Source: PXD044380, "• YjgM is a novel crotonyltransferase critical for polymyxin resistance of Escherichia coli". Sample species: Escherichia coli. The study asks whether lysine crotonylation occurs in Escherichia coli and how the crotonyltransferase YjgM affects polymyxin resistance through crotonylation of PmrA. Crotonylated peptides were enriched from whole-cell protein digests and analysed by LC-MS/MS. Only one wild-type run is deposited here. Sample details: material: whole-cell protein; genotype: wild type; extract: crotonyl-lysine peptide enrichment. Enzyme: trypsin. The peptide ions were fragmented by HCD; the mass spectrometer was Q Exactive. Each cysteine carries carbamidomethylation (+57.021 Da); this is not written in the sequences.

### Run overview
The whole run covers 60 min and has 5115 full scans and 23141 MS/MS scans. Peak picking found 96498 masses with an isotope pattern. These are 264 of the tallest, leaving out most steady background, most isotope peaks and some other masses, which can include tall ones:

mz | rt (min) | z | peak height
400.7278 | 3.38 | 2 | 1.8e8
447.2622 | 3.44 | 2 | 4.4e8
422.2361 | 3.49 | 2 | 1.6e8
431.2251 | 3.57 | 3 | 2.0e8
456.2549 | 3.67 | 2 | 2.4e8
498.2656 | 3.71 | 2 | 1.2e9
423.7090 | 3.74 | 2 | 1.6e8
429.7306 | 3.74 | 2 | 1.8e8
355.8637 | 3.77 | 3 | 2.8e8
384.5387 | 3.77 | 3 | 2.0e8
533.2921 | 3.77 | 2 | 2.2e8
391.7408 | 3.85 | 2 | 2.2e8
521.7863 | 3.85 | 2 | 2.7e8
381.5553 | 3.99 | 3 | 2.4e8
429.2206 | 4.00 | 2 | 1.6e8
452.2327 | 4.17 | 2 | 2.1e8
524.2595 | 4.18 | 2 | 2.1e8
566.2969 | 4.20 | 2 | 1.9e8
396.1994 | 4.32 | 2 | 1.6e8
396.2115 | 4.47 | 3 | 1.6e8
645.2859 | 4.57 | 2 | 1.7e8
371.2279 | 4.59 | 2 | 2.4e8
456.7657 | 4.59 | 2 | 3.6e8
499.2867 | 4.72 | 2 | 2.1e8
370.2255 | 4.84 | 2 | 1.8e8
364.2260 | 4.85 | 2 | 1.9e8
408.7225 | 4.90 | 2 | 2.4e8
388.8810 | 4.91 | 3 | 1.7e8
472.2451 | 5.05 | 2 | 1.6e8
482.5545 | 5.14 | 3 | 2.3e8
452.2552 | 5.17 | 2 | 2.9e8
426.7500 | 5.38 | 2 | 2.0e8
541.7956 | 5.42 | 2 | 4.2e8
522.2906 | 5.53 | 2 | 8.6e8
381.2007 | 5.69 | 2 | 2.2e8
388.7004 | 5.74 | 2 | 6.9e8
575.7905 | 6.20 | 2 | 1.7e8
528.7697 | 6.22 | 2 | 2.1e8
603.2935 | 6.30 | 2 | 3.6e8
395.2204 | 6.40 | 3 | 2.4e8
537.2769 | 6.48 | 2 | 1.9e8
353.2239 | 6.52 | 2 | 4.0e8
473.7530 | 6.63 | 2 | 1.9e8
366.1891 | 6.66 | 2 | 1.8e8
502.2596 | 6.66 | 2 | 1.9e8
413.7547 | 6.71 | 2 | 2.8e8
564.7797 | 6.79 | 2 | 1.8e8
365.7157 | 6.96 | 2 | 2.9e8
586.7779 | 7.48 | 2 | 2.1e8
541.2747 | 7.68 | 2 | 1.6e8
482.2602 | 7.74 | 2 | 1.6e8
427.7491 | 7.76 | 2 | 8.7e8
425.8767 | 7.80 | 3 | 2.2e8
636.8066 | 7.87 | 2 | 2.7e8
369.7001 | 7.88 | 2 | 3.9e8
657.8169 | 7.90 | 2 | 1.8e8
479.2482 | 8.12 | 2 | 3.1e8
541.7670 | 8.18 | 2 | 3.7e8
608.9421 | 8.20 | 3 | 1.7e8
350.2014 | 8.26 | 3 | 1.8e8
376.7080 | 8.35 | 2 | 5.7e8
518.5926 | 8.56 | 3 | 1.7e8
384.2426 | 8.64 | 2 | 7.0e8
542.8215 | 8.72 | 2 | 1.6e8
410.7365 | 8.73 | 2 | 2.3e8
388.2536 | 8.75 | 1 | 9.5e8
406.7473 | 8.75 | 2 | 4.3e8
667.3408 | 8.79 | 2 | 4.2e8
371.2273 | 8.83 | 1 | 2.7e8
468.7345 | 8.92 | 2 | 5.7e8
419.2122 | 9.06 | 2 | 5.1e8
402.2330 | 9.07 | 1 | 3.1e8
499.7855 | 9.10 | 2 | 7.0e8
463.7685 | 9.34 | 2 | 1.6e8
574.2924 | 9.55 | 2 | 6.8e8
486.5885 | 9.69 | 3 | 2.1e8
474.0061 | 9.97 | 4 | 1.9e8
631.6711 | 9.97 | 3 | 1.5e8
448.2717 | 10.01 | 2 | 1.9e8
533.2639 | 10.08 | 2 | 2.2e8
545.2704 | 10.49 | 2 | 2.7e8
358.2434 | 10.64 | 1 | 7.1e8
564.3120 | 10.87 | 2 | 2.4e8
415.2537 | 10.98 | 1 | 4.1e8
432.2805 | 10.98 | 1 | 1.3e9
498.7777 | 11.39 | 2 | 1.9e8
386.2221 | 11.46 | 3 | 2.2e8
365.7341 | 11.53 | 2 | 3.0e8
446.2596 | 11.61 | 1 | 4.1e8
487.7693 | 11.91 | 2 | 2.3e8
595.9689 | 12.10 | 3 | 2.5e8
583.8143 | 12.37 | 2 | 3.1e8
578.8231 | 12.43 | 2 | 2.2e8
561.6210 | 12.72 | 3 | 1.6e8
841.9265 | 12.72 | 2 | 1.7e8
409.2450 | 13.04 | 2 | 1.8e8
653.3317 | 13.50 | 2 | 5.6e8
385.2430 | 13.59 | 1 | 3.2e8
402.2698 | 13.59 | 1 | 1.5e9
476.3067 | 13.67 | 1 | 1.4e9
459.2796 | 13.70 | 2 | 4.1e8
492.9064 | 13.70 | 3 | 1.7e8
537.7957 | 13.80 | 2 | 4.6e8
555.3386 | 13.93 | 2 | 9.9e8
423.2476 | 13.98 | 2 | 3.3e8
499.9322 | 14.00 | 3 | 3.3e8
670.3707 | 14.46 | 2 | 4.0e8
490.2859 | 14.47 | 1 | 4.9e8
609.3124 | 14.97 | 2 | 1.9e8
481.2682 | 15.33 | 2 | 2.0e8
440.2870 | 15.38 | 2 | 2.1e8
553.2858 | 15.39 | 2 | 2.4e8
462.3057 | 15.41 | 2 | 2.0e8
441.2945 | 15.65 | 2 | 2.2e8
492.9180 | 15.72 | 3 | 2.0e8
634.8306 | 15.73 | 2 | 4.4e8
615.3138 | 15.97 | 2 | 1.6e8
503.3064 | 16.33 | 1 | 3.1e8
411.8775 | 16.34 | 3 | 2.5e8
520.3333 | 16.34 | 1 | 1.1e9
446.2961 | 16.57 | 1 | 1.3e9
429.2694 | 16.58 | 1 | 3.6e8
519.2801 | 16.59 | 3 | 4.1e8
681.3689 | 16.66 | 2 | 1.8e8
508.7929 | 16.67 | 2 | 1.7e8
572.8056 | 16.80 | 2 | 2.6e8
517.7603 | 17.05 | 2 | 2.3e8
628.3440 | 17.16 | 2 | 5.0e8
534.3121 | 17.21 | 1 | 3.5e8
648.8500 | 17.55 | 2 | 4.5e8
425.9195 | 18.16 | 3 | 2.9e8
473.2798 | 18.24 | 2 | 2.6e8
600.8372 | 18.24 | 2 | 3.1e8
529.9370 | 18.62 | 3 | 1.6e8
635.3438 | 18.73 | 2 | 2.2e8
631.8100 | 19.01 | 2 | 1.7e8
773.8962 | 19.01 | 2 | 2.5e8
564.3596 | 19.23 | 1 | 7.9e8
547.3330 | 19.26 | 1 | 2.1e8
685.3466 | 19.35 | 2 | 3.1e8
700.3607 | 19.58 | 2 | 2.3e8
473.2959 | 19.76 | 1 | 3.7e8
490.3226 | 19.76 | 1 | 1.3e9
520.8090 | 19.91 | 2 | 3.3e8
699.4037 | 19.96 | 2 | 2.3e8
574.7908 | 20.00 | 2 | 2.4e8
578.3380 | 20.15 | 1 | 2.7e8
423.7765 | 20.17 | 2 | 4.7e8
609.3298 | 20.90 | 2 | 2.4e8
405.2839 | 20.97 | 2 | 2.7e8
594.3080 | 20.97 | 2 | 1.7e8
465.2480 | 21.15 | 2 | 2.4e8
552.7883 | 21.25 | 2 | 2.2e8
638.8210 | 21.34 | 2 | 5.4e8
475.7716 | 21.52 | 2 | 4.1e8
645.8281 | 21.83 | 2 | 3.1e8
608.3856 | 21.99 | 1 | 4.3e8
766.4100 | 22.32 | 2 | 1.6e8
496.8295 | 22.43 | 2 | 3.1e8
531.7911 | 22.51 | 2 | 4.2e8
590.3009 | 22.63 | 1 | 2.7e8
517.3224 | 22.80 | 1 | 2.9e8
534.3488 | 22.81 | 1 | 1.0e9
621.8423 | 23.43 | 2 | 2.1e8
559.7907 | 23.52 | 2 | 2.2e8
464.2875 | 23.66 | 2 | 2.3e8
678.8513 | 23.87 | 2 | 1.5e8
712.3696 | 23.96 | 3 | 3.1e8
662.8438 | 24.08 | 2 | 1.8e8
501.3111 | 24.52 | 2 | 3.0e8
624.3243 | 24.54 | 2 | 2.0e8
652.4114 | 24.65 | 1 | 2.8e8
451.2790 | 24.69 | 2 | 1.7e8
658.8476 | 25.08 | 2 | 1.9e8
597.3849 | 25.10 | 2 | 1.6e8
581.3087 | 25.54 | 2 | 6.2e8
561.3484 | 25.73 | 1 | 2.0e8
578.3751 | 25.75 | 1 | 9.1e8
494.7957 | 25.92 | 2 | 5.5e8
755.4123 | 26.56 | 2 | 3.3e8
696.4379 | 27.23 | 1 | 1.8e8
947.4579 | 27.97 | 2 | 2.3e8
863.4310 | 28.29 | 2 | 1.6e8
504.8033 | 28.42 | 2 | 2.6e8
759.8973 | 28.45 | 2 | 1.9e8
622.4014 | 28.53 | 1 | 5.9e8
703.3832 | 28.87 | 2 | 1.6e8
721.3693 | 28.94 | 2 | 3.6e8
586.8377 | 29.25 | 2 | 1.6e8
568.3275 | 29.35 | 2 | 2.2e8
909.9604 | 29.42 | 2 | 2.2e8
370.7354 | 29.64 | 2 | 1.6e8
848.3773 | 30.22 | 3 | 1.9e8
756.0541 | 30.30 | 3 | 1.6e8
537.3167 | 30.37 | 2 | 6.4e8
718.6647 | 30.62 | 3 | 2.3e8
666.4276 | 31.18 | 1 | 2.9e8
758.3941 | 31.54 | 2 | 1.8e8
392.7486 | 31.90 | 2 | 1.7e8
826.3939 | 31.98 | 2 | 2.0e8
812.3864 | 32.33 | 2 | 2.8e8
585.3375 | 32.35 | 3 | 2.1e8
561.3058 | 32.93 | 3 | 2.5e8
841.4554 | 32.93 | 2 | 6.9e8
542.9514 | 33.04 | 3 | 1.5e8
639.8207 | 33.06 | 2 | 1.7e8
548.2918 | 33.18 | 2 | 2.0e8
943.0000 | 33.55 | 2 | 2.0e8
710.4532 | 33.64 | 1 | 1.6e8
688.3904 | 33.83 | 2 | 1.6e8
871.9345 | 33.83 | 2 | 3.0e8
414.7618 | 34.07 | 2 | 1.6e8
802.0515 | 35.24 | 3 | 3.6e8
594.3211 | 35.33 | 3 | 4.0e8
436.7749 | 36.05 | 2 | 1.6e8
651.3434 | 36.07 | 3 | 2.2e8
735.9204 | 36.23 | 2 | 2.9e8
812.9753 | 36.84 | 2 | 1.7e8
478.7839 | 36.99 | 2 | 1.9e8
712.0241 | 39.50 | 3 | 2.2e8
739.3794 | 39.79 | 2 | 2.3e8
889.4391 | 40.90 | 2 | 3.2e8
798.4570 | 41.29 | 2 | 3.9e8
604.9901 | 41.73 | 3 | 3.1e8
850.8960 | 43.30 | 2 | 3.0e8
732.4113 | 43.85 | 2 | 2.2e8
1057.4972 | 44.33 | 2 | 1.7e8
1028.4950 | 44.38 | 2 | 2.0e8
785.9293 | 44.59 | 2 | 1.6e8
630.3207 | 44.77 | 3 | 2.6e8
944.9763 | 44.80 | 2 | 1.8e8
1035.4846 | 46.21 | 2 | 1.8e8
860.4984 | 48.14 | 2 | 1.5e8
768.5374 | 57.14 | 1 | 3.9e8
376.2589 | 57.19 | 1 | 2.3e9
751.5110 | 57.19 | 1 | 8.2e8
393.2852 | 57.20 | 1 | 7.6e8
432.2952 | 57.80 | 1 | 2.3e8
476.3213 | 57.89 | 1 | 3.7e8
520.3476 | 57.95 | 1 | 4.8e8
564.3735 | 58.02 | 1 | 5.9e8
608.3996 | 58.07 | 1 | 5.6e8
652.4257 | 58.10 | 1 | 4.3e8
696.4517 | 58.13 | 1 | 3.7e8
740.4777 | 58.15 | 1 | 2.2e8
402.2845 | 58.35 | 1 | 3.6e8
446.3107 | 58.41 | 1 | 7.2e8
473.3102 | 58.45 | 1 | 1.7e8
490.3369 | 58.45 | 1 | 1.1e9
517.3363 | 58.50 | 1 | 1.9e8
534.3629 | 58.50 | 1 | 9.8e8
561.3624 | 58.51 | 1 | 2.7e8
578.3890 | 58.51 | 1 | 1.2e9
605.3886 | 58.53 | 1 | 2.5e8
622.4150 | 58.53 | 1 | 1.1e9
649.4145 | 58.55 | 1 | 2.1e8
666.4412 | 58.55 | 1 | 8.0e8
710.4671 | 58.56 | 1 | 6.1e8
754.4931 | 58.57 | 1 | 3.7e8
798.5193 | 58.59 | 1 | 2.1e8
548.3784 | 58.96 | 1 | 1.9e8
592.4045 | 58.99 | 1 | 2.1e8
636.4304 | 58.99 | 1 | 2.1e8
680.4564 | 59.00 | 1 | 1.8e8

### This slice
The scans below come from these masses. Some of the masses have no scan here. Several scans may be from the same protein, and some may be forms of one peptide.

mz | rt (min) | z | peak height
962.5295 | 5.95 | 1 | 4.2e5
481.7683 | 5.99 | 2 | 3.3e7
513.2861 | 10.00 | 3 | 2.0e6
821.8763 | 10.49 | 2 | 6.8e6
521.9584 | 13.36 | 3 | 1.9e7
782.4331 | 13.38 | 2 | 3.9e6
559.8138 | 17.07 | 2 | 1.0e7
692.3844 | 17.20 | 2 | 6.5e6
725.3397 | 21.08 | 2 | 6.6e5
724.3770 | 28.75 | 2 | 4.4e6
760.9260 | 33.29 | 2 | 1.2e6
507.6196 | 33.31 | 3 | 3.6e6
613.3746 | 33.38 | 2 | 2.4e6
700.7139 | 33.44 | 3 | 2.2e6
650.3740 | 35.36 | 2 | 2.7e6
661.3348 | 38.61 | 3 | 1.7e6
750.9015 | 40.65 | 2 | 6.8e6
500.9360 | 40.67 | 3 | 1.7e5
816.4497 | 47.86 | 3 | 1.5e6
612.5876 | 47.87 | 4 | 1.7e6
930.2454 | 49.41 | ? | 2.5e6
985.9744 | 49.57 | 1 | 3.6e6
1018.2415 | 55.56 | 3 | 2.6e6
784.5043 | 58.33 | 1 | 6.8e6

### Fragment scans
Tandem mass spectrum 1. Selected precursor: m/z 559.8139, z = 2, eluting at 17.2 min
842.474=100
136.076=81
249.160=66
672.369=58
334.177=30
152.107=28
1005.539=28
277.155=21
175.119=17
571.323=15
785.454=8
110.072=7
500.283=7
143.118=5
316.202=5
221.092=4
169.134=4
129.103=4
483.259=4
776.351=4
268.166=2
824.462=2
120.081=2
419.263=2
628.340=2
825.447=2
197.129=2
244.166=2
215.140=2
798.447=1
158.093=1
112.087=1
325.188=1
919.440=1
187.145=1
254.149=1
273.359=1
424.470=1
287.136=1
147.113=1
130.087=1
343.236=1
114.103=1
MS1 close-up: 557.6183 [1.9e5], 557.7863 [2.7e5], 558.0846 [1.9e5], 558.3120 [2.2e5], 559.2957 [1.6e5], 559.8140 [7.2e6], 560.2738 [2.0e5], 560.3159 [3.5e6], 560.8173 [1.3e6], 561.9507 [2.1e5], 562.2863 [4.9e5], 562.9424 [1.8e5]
Candidates:
1. IYGITAK(+68.03)ER (prob. 0.99)
Source protein: Oligopeptidase A (prlC, P27298)
Assignments: 112.087 -> Imm-R-NH3 | 136.076 -> Imm-Y | 158.093 -> y1-NH3 | 175.119 -> y1 | 187.145 -> internal IT-CO | 197.129 -> internal IT-H2O | 215.140 -> internal IT | 221.092 -> internal YG | 249.160 -> a2 | 268.166 -> internal AK(+68.03) | 277.155 -> b2 | 287.136 -> y2-NH3 | 334.177 -> b3 | 483.259 -> y3-NH3 | 500.283 -> y3 | 571.323 -> y4 | 672.369 -> y5 | 785.454 -> y6 | 798.447 -> b7-NH3 | 824.462 -> y7-H2O | 825.447 -> y7-NH3 | 842.474 -> y7 | 1005.539 -> y8

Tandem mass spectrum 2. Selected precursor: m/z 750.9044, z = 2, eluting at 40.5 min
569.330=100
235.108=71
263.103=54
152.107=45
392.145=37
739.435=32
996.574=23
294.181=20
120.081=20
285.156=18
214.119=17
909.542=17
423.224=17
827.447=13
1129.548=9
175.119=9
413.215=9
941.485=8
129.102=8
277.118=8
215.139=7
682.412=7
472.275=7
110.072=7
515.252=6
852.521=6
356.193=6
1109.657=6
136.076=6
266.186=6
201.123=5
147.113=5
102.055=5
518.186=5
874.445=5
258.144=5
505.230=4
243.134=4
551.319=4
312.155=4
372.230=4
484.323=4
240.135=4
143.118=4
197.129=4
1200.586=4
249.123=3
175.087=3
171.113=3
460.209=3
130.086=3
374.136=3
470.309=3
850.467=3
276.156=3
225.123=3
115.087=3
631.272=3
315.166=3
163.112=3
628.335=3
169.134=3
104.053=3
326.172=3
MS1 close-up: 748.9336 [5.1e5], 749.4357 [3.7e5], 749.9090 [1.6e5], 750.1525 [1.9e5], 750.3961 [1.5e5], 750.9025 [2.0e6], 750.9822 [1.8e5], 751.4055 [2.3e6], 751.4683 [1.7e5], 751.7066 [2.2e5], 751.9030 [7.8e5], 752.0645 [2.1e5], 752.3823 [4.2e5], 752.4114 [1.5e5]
Candidates:
1. DFELSGIGLPK(+68.03)EK (prob. 0.99)
Source protein: Oligopeptidase A (prlC, P27298)
Assignments: 102.055 -> Imm-E | 120.081 -> Imm-F | 129.102 -> y1-H2O | 130.086 -> y1-NH3 | 143.118 -> internal GI-CO | 147.113 -> y1 | 171.113 -> internal GI | 201.123 -> internal LS | 215.139 -> internal EL-CO | 225.123 -> internal EL-H2O | 235.108 -> a2 | 243.134 -> internal EL | 249.123 -> internal FE-CO | 258.144 -> y2-H2O | 263.103 -> b2 | 266.186 -> internal PK(+68.03)-CO | 276.156 -> y2 | 277.118 -> internal FE | 294.181 -> internal PK(+68.03) | 315.166 -> internal SGIG | 326.172 -> internal K(+68.03)E | 374.136 -> b3-H2O | 392.145 -> b3 | 423.224 -> internal PK(+68.03)E | 472.275 -> y3 | 505.230 -> b4 | 551.319 -> y4-H2O | 569.330 -> y4 | 631.272 -> b6-H2O | 682.412 -> y5 | 739.435 -> y6 | 852.521 -> y7 | 909.542 -> y8 | 996.574 -> y9 | 1109.657 -> y10

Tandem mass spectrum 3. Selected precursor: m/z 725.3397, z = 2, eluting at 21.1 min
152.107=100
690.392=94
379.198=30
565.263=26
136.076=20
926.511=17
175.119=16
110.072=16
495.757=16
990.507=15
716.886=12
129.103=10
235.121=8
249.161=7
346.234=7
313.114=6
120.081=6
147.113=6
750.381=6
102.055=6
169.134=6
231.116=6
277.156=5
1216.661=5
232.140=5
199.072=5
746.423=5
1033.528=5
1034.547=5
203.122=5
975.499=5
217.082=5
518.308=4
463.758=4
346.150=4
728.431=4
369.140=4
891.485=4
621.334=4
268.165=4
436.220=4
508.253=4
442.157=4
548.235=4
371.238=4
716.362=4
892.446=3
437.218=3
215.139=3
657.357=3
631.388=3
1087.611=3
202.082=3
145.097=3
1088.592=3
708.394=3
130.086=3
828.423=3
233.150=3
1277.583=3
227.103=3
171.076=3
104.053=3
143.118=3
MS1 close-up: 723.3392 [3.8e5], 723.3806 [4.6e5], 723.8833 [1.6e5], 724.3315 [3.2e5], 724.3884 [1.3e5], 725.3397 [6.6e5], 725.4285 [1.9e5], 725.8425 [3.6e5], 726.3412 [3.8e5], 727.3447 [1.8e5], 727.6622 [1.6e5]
Candidates:
1. GGSEEPM(+15.99)DLFK(+68.03)R (prob. 0.90)
Source protein: Oligopeptidase A (prlC, P27298)
Assignments: 102.055 -> Imm-E | 104.053 -> Imm-M | 120.081 -> Imm-F | 175.119 -> y1 | 202.082 -> b3 | 313.114 -> b4-H2O | 371.238 -> y2 | 442.157 -> b5-H2O | 463.758 -> y7-CH4SO(2+) | 495.757 -> y7(2+) | 518.308 -> y3 | 631.388 -> y4 | 746.423 -> y5 | 926.511 -> y7-CH4SO | 990.507 -> y7

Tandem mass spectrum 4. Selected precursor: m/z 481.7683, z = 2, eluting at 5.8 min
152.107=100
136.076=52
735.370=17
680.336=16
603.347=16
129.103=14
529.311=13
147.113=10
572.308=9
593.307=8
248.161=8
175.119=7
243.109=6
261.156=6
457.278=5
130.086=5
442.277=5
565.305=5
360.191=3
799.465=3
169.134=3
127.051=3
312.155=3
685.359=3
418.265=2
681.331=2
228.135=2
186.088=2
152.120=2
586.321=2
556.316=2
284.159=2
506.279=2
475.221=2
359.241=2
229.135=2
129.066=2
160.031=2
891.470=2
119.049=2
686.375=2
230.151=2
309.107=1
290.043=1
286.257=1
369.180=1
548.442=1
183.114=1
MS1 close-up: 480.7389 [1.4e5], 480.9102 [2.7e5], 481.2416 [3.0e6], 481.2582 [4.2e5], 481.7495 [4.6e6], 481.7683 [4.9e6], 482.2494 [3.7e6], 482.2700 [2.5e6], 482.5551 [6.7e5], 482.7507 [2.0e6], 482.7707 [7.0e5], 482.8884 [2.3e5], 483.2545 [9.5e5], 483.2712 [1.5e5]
Candidates:
1. YK(+68.03)NAGITK (prob. 0.99)
Source protein: Adenine phosphoribosyltransferase (apt, P69503)
Assignments: 129.103 -> y1-H2O | 130.086 -> y1-NH3 | 136.076 -> Imm-Y | 147.113 -> y1 | 230.151 -> y2-H2O | 243.109 -> internal NAG | 248.161 -> y2 | 360.191 -> b2 | 418.265 -> y4 | 586.321 -> y6-NH3 | 603.347 -> y6 | 799.465 -> y7

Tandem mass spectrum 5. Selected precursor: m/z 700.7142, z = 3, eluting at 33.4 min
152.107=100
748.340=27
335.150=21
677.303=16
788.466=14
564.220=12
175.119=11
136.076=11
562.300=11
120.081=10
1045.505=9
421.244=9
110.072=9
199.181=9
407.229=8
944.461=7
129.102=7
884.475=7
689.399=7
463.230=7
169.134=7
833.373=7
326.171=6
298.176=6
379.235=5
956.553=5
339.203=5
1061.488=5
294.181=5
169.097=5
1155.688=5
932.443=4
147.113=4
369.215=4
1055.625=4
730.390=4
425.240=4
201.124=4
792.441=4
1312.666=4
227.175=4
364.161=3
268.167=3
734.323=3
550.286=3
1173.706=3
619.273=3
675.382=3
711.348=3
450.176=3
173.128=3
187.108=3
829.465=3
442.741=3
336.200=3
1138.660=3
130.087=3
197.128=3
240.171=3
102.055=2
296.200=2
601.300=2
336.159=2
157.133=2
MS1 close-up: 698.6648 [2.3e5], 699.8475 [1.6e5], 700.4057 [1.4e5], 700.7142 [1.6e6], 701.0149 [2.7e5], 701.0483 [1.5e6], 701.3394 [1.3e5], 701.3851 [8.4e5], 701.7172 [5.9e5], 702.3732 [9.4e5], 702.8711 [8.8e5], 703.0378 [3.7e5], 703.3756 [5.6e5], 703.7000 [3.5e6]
Candidates:
1. ILPEHVVPAVTK(+68.03)ALNDCR (prob. 0.99)
Source protein: Oligopeptidase A (prlC, P27298)
Assignments: 102.055 -> Imm-E | 110.072 -> Imm-H | 175.119 -> y1 | 199.181 -> a2 | 227.175 -> b2 | 268.167 -> internal VPA | 335.150 -> y2 | 336.200 -> b6-H2O(2+) | 364.161 -> internal PEH | 369.215 -> internal TK(+68.03)A | 450.176 -> y3 | 463.230 -> internal PEHV | 562.300 -> internal PEHVV | 564.220 -> y4 | 677.303 -> y5 | 689.399 -> b6 | 748.340 -> y6 | 788.466 -> b7 | 944.461 -> y7 | 956.553 -> b9 | 1045.505 -> y8 | 1055.625 -> b10 | 1138.660 -> b11-H2O | 1312.666 -> y11

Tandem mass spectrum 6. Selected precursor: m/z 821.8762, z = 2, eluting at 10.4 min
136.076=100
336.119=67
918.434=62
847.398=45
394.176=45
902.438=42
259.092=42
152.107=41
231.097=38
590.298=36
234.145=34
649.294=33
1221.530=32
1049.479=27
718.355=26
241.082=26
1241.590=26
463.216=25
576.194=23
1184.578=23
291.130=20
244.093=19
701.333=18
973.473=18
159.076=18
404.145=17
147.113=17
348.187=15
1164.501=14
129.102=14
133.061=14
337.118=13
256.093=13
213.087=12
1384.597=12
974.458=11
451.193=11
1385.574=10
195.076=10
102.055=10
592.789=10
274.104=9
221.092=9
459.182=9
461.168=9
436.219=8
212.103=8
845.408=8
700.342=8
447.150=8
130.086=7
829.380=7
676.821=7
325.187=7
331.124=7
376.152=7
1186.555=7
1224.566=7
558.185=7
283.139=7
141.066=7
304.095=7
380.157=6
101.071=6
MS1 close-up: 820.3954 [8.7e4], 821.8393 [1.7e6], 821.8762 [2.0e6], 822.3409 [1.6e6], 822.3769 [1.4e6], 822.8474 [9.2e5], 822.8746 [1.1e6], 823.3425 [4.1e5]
Candidates:
1. ASDQGPNAGK(+68.03)WDNSK (prob. 0.99)
Source protein: Oligopeptidase A (prlC, P27298)
Assignments: 101.071 -> Imm-Q | 129.102 -> y1-H2O | 130.086 -> y1-NH3 | 141.066 -> b2-H2O | 147.113 -> y1 | 159.076 -> b2 | 234.145 -> y2 | 256.093 -> b3-H2O | 274.104 -> b3 | 283.139 -> internal QGP | 325.187 -> internal AGK(+68.03) | 331.124 -> internal SDQ | 348.187 -> y3 | 459.182 -> b5 | 463.216 -> y4 | 592.789 -> y10(2+) | 649.294 -> y5 | 676.821 -> y12-NH3(2+) | 845.408 -> y6 | 902.438 -> y7 | 973.473 -> y8 | 1184.578 -> y10 | 1224.566 -> y11-NH3 | 1241.590 -> y11

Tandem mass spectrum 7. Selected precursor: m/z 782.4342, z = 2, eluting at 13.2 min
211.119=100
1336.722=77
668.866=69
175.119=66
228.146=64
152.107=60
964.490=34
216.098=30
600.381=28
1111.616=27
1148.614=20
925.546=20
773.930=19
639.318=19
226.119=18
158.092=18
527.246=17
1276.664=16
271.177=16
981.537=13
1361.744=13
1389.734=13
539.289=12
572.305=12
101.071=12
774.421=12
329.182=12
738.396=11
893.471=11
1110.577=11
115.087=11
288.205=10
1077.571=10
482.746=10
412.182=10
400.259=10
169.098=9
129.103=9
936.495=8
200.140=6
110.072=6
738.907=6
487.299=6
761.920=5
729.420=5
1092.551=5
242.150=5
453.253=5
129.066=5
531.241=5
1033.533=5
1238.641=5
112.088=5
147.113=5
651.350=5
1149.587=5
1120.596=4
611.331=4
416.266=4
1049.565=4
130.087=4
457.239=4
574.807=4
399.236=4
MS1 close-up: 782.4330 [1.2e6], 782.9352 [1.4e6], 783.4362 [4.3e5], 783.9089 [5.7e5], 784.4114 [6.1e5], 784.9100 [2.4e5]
Candidates:
1. ARPQGEK(+68.03)ELAQLR (prob. 0.99)
Source protein: Oligopeptidase A (prlC, P27298)
Assignments: 101.071 -> Imm-Q | 112.088 -> Imm-R-NH3 | 158.092 -> y1-NH3 | 175.119 -> y1 | 211.119 -> b2-NH3 | 226.119 -> internal PQ | 228.146 -> b2 | 242.150 -> internal QL | 271.177 -> y2-NH3 | 288.205 -> y2 | 399.236 -> y3-NH3 | 412.182 -> internal PQGE | 416.266 -> y3 | 453.253 -> b4 | 482.746 -> b8(2+) | 487.299 -> y4 | 539.289 -> b9(2+) | 574.807 -> b10(2+) | 600.381 -> y5 | 611.331 -> y10-H2O(2+) | 639.318 -> b6 | 668.866 -> y11(2+) | 729.420 -> y6 | 738.396 -> y12-NH3(2+) | 773.930 -> precursor-NH3(2+) | 925.546 -> y7 | 936.495 -> a8 | 964.490 -> b8 | 1077.571 -> b9 | 1111.616 -> y9 | 1148.614 -> b10 | 1276.664 -> b11 | 1336.722 -> y11 | 1389.734 -> b12

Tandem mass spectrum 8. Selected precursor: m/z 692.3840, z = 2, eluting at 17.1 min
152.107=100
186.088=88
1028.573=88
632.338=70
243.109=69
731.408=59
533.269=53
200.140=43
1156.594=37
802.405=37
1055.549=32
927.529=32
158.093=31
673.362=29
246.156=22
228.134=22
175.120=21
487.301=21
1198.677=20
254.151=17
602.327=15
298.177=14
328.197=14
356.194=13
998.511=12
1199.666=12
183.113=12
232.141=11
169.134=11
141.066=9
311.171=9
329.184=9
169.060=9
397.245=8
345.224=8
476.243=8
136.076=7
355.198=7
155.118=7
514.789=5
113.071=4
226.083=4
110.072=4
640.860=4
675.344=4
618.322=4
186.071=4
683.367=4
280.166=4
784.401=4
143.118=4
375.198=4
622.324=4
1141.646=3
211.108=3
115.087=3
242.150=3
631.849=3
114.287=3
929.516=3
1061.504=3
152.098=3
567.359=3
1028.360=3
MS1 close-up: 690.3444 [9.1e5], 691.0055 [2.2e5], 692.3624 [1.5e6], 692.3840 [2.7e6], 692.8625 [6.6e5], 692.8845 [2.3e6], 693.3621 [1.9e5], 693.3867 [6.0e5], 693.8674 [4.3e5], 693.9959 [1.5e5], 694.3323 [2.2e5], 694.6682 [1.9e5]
Candidates:
1. NAGITK(+68.03)VVGTEAR (prob. 0.99)
Source protein: Adenine phosphoribosyltransferase (apt, P69503)
Assignments: 158.093 -> a2 | 169.060 -> b2-NH3 | 175.120 -> y1 | 186.088 -> b2 | 226.083 -> b3-NH3 | 242.150 -> internal AGI | 243.109 -> b3 | 246.156 -> y2 | 280.166 -> internal TK(+68.03)-H2O | 298.177 -> internal TK(+68.03) | 328.197 -> a4 | 356.194 -> b4 | 375.198 -> y3 | 397.245 -> internal TK(+68.03)V | 476.243 -> y4 | 514.789 -> y9(2+) | 533.269 -> y5 | 632.338 -> y6 | 683.367 -> precursor-H2O(2+) | 731.408 -> y7 | 927.529 -> y8 | 1028.573 -> y9 | 1141.646 -> y10 | 1198.677 -> y11

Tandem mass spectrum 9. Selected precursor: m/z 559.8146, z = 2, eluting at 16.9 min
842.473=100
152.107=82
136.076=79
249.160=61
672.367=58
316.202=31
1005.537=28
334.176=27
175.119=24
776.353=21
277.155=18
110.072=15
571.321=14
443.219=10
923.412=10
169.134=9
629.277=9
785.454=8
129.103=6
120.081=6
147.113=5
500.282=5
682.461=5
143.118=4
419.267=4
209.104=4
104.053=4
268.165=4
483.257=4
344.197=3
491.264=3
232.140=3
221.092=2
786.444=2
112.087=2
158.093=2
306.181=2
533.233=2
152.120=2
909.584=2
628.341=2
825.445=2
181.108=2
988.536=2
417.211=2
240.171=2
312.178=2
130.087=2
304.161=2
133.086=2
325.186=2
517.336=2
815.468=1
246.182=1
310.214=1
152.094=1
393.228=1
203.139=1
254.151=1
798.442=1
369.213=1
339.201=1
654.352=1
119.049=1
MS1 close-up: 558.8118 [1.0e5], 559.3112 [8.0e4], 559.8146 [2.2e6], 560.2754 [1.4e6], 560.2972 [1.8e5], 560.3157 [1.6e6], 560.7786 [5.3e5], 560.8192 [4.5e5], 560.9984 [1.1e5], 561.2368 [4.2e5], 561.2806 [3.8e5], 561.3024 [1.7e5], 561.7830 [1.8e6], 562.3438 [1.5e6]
Same precursor as scan 1 and at about the same time. Shared peaks include that scan's b3, y1, y3, y4, y5, y6, y7 and y8.
Candidates:
1. IYGITAK(+68.03)ER (prob. 0.99)
Source protein: Oligopeptidase A (prlC, P27298)
Assignments: 112.087 -> Imm-R-NH3 | 136.076 -> Imm-Y | 158.093 -> y1-NH3 | 175.119 -> y1 | 221.092 -> internal YG | 240.171 -> internal AK(+68.03)-CO | 249.160 -> a2 | 268.165 -> internal AK(+68.03) | 277.155 -> b2 | 304.161 -> y2 | 306.181 -> a3 | 334.176 -> b3 | 369.213 -> internal TAK(+68.03) | 393.228 -> y6(2+) | 483.257 -> y3-NH3 | 500.282 -> y3 | 571.321 -> y4 | 654.352 -> y5-H2O | 672.367 -> y5 | 785.454 -> y6 | 798.442 -> b7-NH3 | 815.468 -> b7 | 825.445 -> y7-NH3 | 842.473 -> y7 | 1005.537 -> y8

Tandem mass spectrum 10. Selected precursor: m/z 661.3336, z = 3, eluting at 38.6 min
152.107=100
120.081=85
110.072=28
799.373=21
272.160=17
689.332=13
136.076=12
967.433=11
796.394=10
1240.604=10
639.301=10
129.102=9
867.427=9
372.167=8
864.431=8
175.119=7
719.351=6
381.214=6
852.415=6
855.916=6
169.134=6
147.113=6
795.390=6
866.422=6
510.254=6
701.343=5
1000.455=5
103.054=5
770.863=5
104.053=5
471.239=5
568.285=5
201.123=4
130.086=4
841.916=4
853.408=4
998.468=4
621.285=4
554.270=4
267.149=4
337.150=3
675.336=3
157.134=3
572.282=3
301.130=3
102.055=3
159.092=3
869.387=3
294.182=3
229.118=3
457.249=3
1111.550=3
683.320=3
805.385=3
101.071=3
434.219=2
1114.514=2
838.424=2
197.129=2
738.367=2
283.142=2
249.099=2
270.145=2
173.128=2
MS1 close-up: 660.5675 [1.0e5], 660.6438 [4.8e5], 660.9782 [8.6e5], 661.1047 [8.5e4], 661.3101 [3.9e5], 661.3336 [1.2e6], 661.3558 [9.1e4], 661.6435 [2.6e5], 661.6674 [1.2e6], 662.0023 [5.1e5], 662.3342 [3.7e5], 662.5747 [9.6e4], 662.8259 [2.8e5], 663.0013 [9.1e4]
Candidates:
1. GREPQLDAMLEHYGIK(+68.03)G (prob. 0.99)
Source protein: Oligopeptidase A (prlC, P27298)
Assignments: 101.071 -> Imm-Q | 102.055 -> Imm-E | 104.053 -> Imm-M | 110.072 -> Imm-H | 136.076 -> Imm-Y | 272.160 -> y2 | 434.219 -> b8(2+) | 568.285 -> b5 | 689.332 -> b12(2+) | 770.863 -> b13(2+) | 796.394 -> b7 | 799.373 -> b14(2+) | 855.916 -> b15(2+) | 867.427 -> b8 | 998.468 -> b9 | 1111.550 -> b10 | 1240.604 -> b11

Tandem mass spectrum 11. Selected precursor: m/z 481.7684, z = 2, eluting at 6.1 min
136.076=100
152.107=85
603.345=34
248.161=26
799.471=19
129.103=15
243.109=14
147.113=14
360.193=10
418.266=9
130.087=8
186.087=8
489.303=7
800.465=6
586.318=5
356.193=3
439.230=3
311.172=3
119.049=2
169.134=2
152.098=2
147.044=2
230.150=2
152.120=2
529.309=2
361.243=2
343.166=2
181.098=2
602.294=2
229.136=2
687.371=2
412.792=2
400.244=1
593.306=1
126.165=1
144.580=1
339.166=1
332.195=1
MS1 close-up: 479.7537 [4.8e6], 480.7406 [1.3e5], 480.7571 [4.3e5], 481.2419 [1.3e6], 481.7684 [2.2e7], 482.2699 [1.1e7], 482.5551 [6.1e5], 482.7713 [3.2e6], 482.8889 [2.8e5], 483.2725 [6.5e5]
The same precursor as scan 4 and at about the same time. Shared peaks include that scan's b2, y1, y2, y4, y6 and y7.
Candidates:
1. YK(+68.03)NAGITK (prob. 0.99)
Source protein: Adenine phosphoribosyltransferase (apt, P69503)
Assignments: 129.103 -> y1-H2O | 130.087 -> y1-NH3 | 136.076 -> Imm-Y | 147.113 -> y1 | 186.087 -> internal NA | 230.150 -> y2-H2O | 243.109 -> internal NAG | 248.161 -> y2 | 311.172 -> internal K(+68.03)N | 332.195 -> a2 | 343.166 -> b2-NH3 | 356.193 -> internal NAGI | 360.193 -> b2 | 361.243 -> y3 | 418.266 -> y4 | 439.230 -> internal K(+68.03)NAG | 489.303 -> y5 | 586.318 -> y6-NH3 | 602.294 -> b5 | 603.345 -> y6 | 799.471 -> y7

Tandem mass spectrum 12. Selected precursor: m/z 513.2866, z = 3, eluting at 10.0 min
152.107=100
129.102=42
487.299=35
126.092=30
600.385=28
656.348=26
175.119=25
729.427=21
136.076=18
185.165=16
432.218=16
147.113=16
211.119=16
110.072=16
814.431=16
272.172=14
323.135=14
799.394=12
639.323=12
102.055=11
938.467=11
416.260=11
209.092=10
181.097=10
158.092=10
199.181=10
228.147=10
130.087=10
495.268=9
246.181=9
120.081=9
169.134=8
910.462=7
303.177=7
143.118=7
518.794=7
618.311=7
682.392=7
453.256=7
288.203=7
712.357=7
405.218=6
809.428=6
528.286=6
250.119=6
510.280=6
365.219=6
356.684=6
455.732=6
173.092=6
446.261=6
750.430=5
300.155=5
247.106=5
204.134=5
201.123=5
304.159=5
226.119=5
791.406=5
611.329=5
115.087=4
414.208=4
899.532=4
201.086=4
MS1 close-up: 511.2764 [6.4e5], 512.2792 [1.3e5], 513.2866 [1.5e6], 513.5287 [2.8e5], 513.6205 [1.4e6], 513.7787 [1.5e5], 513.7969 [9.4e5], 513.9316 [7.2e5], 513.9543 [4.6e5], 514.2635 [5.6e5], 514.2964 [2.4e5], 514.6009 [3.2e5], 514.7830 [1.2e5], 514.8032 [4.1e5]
Relative to scan 7, the neutral mass is about 26.02 Da lighter. The peaks in common include scan 7's b4, b6, y1, y2, y3, y4, y5 and y6. Shifted by that mass: scan 7's b8 to 938.467, y7 to 899.532.
Candidates:
1. ARPQGEK(+42.01)ELAQLR (prob. 0.90)
Source protein: Oligopeptidase A (prlC, P27298)
Assignments: 102.055 -> Imm-E | 126.092 -> Imm-K(ac)-NH3 | 143.118 -> Imm-K(ac) | 158.092 -> y1-NH3 | 175.119 -> y1 | 211.119 -> b2-NH3 | 228.147 -> b2 | 288.203 -> y2 | 365.219 -> y6(2+) | 405.218 -> b7(2+) | 416.260 -> y3 | 453.256 -> b4 | 487.299 -> y4 | 510.280 -> b5 | 600.385 -> y5 | 611.329 -> a6 | 639.323 -> b6 | 729.427 -> y6 | 809.428 -> b7 | 899.532 -> y7 | 938.467 -> b8

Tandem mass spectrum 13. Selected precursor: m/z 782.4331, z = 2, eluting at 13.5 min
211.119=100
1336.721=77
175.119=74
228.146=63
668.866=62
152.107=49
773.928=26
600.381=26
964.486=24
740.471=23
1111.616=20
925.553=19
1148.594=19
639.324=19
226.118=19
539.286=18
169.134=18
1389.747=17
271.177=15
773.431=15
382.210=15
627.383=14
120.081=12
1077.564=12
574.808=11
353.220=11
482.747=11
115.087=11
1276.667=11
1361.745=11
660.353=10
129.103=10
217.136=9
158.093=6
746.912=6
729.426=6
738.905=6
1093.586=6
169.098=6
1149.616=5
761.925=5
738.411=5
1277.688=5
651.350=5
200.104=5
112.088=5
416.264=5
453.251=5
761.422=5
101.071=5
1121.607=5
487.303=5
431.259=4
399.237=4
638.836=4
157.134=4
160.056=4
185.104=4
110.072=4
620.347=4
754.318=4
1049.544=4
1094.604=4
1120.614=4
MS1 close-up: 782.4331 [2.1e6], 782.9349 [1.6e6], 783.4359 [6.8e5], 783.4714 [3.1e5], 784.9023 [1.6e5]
Same precursor as scan 7 and at about the same time. Recurring here: that scan's y3, y4, y5, y6, y7, y9, y11 and y11(2+).
Candidates:
1. ARPQGEK(+68.03)ELAQLR (prob. 0.99)
Source protein: Oligopeptidase A (prlC, P27298)
Assignments: 101.071 -> Imm-Q | 112.088 -> Imm-R-NH3 | 158.093 -> y1-NH3 | 175.119 -> y1 | 200.104 -> internal AQ | 211.119 -> b2-NH3 | 226.118 -> internal PQ | 228.146 -> b2 | 271.177 -> y2-NH3 | 399.237 -> y3-NH3 | 416.264 -> y3 | 453.251 -> b4 | 482.747 -> b8(2+) | 487.303 -> y4 | 539.286 -> b9(2+) | 574.808 -> b10(2+) | 600.381 -> y5 | 620.347 -> y10(2+) | 638.836 -> b11(2+) | 639.324 -> b6 | 660.353 -> y11-NH3(2+) | 668.866 -> y11(2+) | 729.426 -> y6 | 738.411 -> y12-NH3(2+) | 746.912 -> y12(2+) | 773.431 -> precursor-H2O(2+) | 773.928 -> precursor-NH3(2+) | 925.553 -> y7 | 964.486 -> b8 | 1077.564 -> b9 | 1093.586 -> y9-H2O | 1094.604 -> y9-NH3 | 1111.616 -> y9 | 1120.614 -> a10 | 1148.594 -> b10 | 1276.667 -> b11 | 1336.721 -> y11 | 1389.747 -> b12

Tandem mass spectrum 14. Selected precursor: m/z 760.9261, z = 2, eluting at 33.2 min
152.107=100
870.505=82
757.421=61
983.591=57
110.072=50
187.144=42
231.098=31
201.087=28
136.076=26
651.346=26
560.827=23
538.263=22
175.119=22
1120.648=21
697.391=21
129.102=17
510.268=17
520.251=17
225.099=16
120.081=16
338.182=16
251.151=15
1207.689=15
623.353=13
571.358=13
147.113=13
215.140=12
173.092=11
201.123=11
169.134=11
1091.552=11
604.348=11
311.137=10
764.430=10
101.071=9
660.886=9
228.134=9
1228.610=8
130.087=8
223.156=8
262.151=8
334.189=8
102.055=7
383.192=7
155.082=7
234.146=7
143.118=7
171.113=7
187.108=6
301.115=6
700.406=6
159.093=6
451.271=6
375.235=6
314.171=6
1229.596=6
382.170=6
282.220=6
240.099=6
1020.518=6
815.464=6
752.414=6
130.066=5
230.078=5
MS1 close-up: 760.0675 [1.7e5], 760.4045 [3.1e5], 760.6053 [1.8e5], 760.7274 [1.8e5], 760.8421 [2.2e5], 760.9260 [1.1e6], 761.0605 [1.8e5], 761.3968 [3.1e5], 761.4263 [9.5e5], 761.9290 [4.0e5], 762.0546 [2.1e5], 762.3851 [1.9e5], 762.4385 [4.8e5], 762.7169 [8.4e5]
Candidates:
1. AELSHLLGEK(+68.03)LSR (prob. 0.99)
Source protein: Uncharacterized protein YcbJ (ycbJ, P0AB04)
Assignments: 102.055 -> Imm-E | 110.072 -> Imm-H | 143.118 -> internal LG-CO | 171.113 -> internal LG | 173.092 -> a2 | 175.119 -> y1 | 201.087 -> b2 | 201.123 -> internal LS | 223.156 -> internal HL-CO | 225.099 -> internal SH | 251.151 -> internal HL | 262.151 -> y2 | 314.171 -> b3 | 338.182 -> internal LSH | 375.235 -> y3 | 383.192 -> b4-H2O | 510.268 -> a5 | 520.251 -> b5-H2O | 538.263 -> b5 | 560.827 -> y9(2+) | 571.358 -> y4 | 604.348 -> y10(2+) | 623.353 -> a6 | 651.346 -> b6 | 660.886 -> y11(2+) | 700.406 -> y5 | 752.414 -> precursor-NH3(2+) | 757.421 -> y6 | 764.430 -> b7 | 870.505 -> y7 | 983.591 -> y8 | 1120.648 -> y9 | 1207.689 -> y10

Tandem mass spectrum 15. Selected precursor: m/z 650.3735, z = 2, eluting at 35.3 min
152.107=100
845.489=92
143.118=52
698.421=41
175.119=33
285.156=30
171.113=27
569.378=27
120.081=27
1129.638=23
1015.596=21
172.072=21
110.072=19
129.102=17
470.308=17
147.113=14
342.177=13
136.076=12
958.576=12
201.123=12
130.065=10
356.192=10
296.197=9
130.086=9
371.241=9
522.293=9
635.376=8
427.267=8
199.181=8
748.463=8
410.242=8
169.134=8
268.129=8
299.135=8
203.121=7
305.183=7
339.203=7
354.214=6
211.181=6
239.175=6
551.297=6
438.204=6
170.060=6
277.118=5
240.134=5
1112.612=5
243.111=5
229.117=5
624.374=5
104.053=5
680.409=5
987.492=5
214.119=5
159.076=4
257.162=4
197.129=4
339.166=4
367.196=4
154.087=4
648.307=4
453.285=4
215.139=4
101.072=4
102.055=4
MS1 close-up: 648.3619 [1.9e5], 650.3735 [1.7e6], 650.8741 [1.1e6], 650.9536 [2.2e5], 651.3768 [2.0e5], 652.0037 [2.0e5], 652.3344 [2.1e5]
Candidates:
1. AVNGLFEVVK(+68.03)R (prob. 0.99)
Source protein: Oligopeptidase A (prlC, P27298)
Assignments: 102.055 -> Imm-E | 120.081 -> Imm-F | 143.118 -> a2 | 171.113 -> b2 | 172.072 -> internal NG | 175.119 -> y1 | 201.123 -> internal EV-CO | 214.119 -> internal VN | 229.117 -> internal EV | 257.162 -> a3 | 268.129 -> b3-NH3 | 277.118 -> internal FE | 285.156 -> b3 | 296.197 -> internal VK(+68.03) | 342.177 -> b4 | 354.214 -> y2-NH3 | 371.241 -> y2 | 453.285 -> y3-NH3 | 470.308 -> y3 | 569.378 -> y4 | 680.409 -> y5-H2O | 698.421 -> y5 | 845.489 -> y6 | 958.576 -> y7 | 1015.596 -> y8 | 1112.612 -> y9-NH3 | 1129.638 -> y9

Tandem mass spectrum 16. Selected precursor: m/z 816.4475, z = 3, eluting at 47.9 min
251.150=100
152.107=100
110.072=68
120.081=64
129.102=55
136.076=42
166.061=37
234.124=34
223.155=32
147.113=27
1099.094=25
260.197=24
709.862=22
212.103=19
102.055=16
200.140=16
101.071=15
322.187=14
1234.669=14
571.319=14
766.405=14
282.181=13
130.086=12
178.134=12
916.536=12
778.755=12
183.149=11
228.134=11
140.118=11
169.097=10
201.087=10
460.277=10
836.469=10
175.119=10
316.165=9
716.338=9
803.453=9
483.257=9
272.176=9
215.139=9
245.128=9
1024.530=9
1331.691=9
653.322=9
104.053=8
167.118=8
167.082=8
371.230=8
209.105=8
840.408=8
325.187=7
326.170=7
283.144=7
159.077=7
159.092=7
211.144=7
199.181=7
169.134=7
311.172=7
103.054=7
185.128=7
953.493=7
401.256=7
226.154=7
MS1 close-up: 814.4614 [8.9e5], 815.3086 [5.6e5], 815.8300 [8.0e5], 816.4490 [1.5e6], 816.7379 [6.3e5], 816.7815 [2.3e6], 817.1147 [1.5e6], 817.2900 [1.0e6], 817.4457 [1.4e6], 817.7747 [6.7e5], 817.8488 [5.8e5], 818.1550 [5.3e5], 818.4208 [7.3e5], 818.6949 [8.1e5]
Candidates:
1. LHAEFRPDQGAK(+68.03)ILETLAEIK (prob. 0.90)
Source protein: Oligopeptidase A (prlC, P27298)
Assignments: 101.071 -> Imm-Q | 102.055 -> Imm-E | 110.072 -> Imm-H | 120.081 -> Imm-F | 129.102 -> y1-H2O | 130.086 -> y1-NH3 | 147.113 -> y1 | 223.155 -> a2 | 251.150 -> b2 | 260.197 -> y2 | 322.187 -> b3 | 325.187 -> internal GAK(+68.03) | 371.230 -> y3-H2O | 460.277 -> y4 | 709.862 -> b12(2+) | 766.405 -> b13(2+) | 778.755 -> y20(3+) | 803.453 -> y7 | 916.536 -> y8 | 1099.094 -> y19(2+)

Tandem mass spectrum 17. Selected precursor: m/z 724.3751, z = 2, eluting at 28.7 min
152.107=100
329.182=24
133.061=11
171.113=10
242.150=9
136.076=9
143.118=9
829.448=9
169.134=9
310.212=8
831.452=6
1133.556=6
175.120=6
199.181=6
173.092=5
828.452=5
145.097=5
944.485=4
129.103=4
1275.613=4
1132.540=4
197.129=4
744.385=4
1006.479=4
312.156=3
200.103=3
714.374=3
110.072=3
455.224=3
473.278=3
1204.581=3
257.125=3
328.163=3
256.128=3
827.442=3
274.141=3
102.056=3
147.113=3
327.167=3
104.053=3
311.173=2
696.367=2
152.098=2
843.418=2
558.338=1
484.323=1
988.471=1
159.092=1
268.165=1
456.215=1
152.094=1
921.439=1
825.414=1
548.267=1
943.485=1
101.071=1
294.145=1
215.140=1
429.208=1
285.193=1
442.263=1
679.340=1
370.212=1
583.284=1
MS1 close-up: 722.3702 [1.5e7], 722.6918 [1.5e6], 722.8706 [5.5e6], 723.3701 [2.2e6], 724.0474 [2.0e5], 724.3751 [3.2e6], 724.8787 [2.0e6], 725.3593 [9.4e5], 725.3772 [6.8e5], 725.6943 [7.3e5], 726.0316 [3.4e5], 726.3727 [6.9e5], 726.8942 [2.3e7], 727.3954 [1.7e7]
Candidates:
1. TATAQQLEYLK(+68.03)N (prob. 0.90)
Source protein: Adenine phosphoribosyltransferase (apt, P69503)
Assignments: 101.071 -> Imm-Q | 102.056 -> Imm-E | 133.061 -> y1 | 136.076 -> Imm-Y | 145.097 -> a2 | 173.092 -> b2 | 256.128 -> b3-H2O | 274.141 -> b3 | 311.173 -> y2-H2O | 312.156 -> y2-NH3 | 327.167 -> b4-H2O | 328.163 -> internal AQQ | 329.182 -> y2 | 429.208 -> internal TAQQ | 442.263 -> y3 | 455.224 -> b5-H2O | 456.215 -> b5-NH3 | 473.278 -> internal YLK(+68.03) | 583.284 -> b6-H2O | 696.367 -> b7-H2O | 714.374 -> b7 | 825.414 -> b8-H2O | 829.448 -> y6-H2O | 843.418 -> b8 | 988.471 -> b9-H2O | 1006.479 -> b9

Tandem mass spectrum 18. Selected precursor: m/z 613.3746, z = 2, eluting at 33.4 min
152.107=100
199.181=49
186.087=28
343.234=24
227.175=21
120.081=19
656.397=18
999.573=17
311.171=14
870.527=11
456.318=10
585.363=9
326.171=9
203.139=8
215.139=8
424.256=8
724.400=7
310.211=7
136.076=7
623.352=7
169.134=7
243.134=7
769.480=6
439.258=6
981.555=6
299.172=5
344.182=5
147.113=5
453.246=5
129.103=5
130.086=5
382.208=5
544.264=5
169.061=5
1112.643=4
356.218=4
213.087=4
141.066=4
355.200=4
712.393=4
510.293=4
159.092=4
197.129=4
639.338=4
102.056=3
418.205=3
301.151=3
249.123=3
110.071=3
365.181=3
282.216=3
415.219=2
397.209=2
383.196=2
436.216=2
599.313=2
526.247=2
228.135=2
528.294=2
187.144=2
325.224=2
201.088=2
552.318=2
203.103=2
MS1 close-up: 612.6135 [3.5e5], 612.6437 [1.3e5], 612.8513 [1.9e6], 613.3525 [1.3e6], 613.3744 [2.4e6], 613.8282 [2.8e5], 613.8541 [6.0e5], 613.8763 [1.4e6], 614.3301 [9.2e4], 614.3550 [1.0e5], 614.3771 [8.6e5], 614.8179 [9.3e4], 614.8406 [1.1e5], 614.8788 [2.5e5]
Candidates:
1. ILETLAEIK(+68.03)K (prob. 0.99)
Source protein: Oligopeptidase A (prlC, P27298)
Assignments: 102.056 -> Imm-E | 129.103 -> y1-H2O | 130.086 -> y1-NH3 | 147.113 -> y1 | 199.181 -> a2 | 227.175 -> b2 | 325.224 -> y2-H2O | 326.171 -> internal LET-H2O | 343.234 -> y2 | 344.182 -> internal LET | 356.218 -> b3 | 415.219 -> internal ETLA | 439.258 -> b4-H2O | 456.318 -> y3 | 510.293 -> internal AEIK(+68.03) | 585.363 -> y4 | 656.397 -> y5 | 769.480 -> y6 | 870.527 -> y7 | 981.555 -> y8-H2O | 999.573 -> y8

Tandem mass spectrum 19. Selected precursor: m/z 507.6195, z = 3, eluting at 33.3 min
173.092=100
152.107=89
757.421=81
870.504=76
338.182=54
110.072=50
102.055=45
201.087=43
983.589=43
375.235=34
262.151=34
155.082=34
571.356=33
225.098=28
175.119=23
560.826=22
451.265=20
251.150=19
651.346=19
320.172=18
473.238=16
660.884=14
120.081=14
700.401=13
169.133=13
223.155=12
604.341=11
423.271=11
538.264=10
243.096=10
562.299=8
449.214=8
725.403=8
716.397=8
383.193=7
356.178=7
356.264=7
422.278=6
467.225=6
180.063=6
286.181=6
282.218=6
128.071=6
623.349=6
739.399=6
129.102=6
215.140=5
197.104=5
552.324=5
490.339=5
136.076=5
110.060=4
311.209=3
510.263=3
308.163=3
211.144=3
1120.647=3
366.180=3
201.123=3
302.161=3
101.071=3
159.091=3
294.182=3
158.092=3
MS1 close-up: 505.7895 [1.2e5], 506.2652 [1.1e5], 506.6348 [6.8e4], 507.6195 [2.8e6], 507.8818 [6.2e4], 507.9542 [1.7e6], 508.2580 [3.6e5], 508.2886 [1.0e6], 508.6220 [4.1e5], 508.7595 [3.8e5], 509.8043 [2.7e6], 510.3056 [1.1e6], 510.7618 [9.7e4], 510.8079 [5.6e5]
Same neutral mass as scan 14, at another charge and at about the same time. Recurring here: that scan's y5, y6, y7, y8, y9, y9(2+), y10(2+) and y11(2+).
Candidates:
1. AELSHLLGEK(+68.03)LSR (prob. 0.99)
Source protein: Uncharacterized protein YcbJ (ycbJ, P0AB04)
Assignments: 102.055 -> Imm-E | 110.072 -> Imm-H | 158.092 -> y1-NH3 | 173.092 -> a2 | 175.119 -> y1 | 197.104 -> internal SH-CO | 201.087 -> b2 | 201.123 -> internal LS | 223.155 -> internal HL-CO | 225.098 -> internal SH | 251.150 -> internal HL | 262.151 -> y2 | 286.181 -> y4(2+) | 320.172 -> internal LSH-H2O | 338.182 -> internal LSH | 375.235 -> y3 | 383.193 -> b4-H2O | 451.265 -> internal LSHL | 467.225 -> internal ELSH | 538.264 -> b5 | 560.826 -> y9(2+) | 571.356 -> y4 | 604.341 -> y10(2+) | 623.349 -> a6 | 651.346 -> b6 | 660.884 -> y11(2+) | 700.401 -> y5 | 716.397 -> y12-H2O(2+) | 725.403 -> y12(2+) | 757.421 -> y6 | 870.504 -> y7 | 983.589 -> y8 | 1120.647 -> y9

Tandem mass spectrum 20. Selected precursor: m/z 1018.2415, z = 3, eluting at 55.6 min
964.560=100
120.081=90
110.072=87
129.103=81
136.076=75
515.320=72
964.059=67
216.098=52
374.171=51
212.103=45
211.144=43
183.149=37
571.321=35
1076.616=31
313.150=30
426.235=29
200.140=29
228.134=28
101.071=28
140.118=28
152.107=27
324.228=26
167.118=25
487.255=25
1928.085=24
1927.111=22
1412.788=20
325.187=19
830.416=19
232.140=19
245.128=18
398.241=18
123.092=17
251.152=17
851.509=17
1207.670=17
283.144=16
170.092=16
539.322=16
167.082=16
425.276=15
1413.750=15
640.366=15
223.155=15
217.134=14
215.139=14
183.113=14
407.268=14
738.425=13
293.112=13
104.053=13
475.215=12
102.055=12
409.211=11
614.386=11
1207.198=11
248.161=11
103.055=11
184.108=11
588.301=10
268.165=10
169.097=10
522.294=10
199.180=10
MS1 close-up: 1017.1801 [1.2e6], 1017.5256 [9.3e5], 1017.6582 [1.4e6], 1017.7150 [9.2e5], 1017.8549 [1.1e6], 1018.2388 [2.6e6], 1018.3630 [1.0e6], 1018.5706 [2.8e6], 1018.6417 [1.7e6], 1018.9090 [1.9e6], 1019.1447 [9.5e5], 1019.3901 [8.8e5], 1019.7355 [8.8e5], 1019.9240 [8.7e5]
Candidates:
1. TNPLLTPFELPPFSK(+68.03)ILPEHVVPAVTK (prob. 0.90)
Source protein: Oligopeptidase A (prlC, P27298)
Assignments: 102.055 -> Imm-E | 110.072 -> Imm-H | 120.081 -> Imm-F | 129.103 -> y1-H2O | 216.098 -> b2 | 248.161 -> y2 | 268.165 -> internal VPA | 313.150 -> b3 | 324.228 -> internal PLL | 325.187 -> internal NPL | 374.171 -> internal PFE | 398.241 -> a4 | 409.211 -> b4-NH3 | 425.276 -> internal PLLT | 426.235 -> b4 | 487.255 -> internal PFEL | 515.320 -> y5 | 522.294 -> b5-NH3 | 539.322 -> b5 | 614.386 -> y6 | 640.366 -> b6 | 738.425 -> internal PPFSK(+68.03)I | 964.059 -> y17(2+) | 964.560 -> y17(2+) M+1 | 1076.616 -> y10 | 1207.198 -> y21(2+) | 1927.111 -> y17

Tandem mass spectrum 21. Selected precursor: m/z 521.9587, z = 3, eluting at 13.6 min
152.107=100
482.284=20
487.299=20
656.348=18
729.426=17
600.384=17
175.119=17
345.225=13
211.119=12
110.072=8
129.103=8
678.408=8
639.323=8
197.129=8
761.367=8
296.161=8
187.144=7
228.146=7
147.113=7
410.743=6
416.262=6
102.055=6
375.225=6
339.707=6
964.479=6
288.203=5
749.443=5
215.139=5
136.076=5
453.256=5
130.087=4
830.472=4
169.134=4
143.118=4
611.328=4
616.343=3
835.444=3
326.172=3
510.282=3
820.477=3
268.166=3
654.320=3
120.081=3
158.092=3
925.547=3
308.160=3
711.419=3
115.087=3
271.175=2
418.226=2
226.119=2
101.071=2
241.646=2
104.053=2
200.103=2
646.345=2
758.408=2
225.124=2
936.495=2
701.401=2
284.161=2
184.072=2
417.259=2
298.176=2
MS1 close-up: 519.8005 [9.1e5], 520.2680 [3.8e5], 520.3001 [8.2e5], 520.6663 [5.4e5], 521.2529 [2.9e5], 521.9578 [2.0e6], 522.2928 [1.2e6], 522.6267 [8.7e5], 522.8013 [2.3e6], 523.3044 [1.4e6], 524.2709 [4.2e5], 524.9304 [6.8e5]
Same neutral mass as scan 7, at another charge and at about the same time. Shared peaks include that scan's b8, y1, y2, y3, y4, y5, y6 and y7.
Candidates:
1. ARPQGEK(+68.03)ELAQLR (prob. 0.99)
Source protein: Oligopeptidase A (prlC, P27298)
Assignments: 101.071 -> Imm-Q | 102.055 -> Imm-E | 158.092 -> y1-NH3 | 175.119 -> y1 | 211.119 -> b2-NH3 | 228.146 -> b2 | 271.175 -> y2-NH3 | 288.203 -> y2 | 416.262 -> y3 | 418.226 -> b7(2+) | 453.256 -> b4 | 482.284 -> a5 | 487.299 -> y4 | 510.282 -> b5 | 600.384 -> y5 | 611.328 -> y10-H2O(2+) | 639.323 -> b6 | 711.419 -> y6-H2O | 729.426 -> y6 | 835.444 -> b7 | 925.547 -> y7 | 936.495 -> a8 | 964.479 -> b8

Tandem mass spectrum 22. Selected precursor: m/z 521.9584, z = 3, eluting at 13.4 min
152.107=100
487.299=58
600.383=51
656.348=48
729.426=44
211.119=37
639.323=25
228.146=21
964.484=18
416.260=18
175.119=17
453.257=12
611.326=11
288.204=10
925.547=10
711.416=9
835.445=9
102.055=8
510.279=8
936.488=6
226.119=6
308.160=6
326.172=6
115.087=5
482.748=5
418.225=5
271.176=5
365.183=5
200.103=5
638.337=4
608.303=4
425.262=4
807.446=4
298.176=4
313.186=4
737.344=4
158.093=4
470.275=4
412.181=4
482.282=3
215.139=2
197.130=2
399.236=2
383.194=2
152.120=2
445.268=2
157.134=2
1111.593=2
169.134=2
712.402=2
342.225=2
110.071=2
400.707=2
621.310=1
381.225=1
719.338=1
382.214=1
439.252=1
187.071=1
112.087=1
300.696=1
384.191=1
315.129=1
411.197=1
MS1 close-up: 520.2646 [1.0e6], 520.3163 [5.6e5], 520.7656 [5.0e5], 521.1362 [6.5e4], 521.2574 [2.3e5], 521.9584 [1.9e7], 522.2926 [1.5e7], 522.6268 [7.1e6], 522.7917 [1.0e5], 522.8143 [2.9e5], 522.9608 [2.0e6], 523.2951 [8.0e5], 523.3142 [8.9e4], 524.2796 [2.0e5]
Same neutral mass as scan 7, in a different charge state and at about the same time. Recurring here: scan 7's b8(2+), y1, y2, y3, y4, y5, y6 and y7.
Candidates:
1. ARPQGEK(+68.03)ELAQLR (prob. 0.99)
Source protein: Oligopeptidase A (prlC, P27298)
Assignments: 102.055 -> Imm-E | 112.087 -> Imm-R-NH3 | 158.093 -> y1-NH3 | 175.119 -> y1 | 187.071 -> internal GE | 200.103 -> internal AQ | 211.119 -> b2-NH3 | 226.119 -> internal PQ | 228.146 -> b2 | 271.176 -> y2-NH3 | 288.204 -> y2 | 298.176 -> internal EK(+68.03)-CO | 300.696 -> y5(2+) | 308.160 -> internal EK(+68.03)-H2O | 313.186 -> internal LAQ | 315.129 -> internal QGE | 326.172 -> internal EK(+68.03) | 365.183 -> internal GEK(+68.03)-H2O | 383.194 -> internal GEK(+68.03) | 399.236 -> y3-NH3 | 412.181 -> internal PQGE | 416.260 -> y3 | 418.225 -> b7(2+) | 425.262 -> a4 | 439.252 -> internal K(+68.03)EL | 453.257 -> b4 | 470.275 -> y4-NH3 | 482.282 -> a5 | 482.748 -> b8(2+) | 487.299 -> y4 | 510.279 -> b5 | 600.383 -> y5 | 608.303 -> internal PQGEK(+68.03) | 611.326 -> a6 | 621.310 -> b6-H2O | 639.323 -> b6 | 711.416 -> y6-H2O | 712.402 -> y6-NH3 | 729.426 -> y6 | 737.344 -> internal PQGEK(+68.03)E | 807.446 -> a7 | 835.445 -> b7 | 925.547 -> y7 | 936.488 -> a8 | 964.484 -> b8

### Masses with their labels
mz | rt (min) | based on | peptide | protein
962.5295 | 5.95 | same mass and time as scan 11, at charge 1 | YK(+68.03)NAGITK | apt
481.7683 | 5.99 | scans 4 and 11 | YK(+68.03)NAGITK | apt
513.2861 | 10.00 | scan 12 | ARPQGEK(+42.01)ELAQLR | prlC
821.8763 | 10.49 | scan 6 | ASDQGPNAGK(+68.03)WDNSK | prlC
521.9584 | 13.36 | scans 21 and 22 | ARPQGEK(+68.03)ELAQLR | prlC
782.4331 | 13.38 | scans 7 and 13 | ARPQGEK(+68.03)ELAQLR | prlC
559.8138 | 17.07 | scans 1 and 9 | IYGITAK(+68.03)ER | prlC
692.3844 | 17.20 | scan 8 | NAGITK(+68.03)VVGTEAR | apt
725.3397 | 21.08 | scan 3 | GGSEEPM(+15.99)DLFK(+68.03)R | prlC
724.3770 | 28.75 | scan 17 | TATAQQLEYLK(+68.03)N | apt
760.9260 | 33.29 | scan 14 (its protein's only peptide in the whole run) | AELSHLLGEK(+68.03)LSR | ycbJ (rests on one peptide)
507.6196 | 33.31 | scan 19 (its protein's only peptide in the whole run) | AELSHLLGEK(+68.03)LSR | ycbJ (rests on one peptide)
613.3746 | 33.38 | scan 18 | ILETLAEIK(+68.03)K | prlC
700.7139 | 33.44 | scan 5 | ILPEHVVPAVTK(+68.03)ALNDCR | prlC
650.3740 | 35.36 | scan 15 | AVNGLFEVVK(+68.03)R | prlC
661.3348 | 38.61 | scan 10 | GREPQLDAMLEHYGIK(+68.03)G | prlC
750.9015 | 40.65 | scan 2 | DFELSGIGLPK(+68.03)EK | prlC
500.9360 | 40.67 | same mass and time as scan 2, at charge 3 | DFELSGIGLPK(+68.03)EK | prlC
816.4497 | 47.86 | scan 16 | LHAEFRPDQGAK(+68.03)ILETLAEIK | prlC
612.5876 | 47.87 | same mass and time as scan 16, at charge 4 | LHAEFRPDQGAK(+68.03)ILETLAEIK | prlC
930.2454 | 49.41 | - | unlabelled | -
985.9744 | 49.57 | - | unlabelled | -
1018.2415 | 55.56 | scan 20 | TNPLLTPFELPPFSK(+68.03)ILPEHVVPAVTK | prlC
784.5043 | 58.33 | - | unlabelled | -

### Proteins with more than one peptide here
- Scans 1, 2, 3, 5, 6, 7, 9, 10, 12, 13, 15, 16, 18, 20, 21 and 22: 11 peptides of Oligopeptidase A (prlC, P27298). These scans cover residues 2-34, 136-148, 243-257, 305-317, 362-381, 561-582, 650-661 and 664-680 of its 680 residues.
- Scans 4, 8, 11 and 17: 3 peptides of Adenine phosphoribosyltransferase (apt, P69503). These scans cover residues 2-13 and 52-66 of its 183 residues.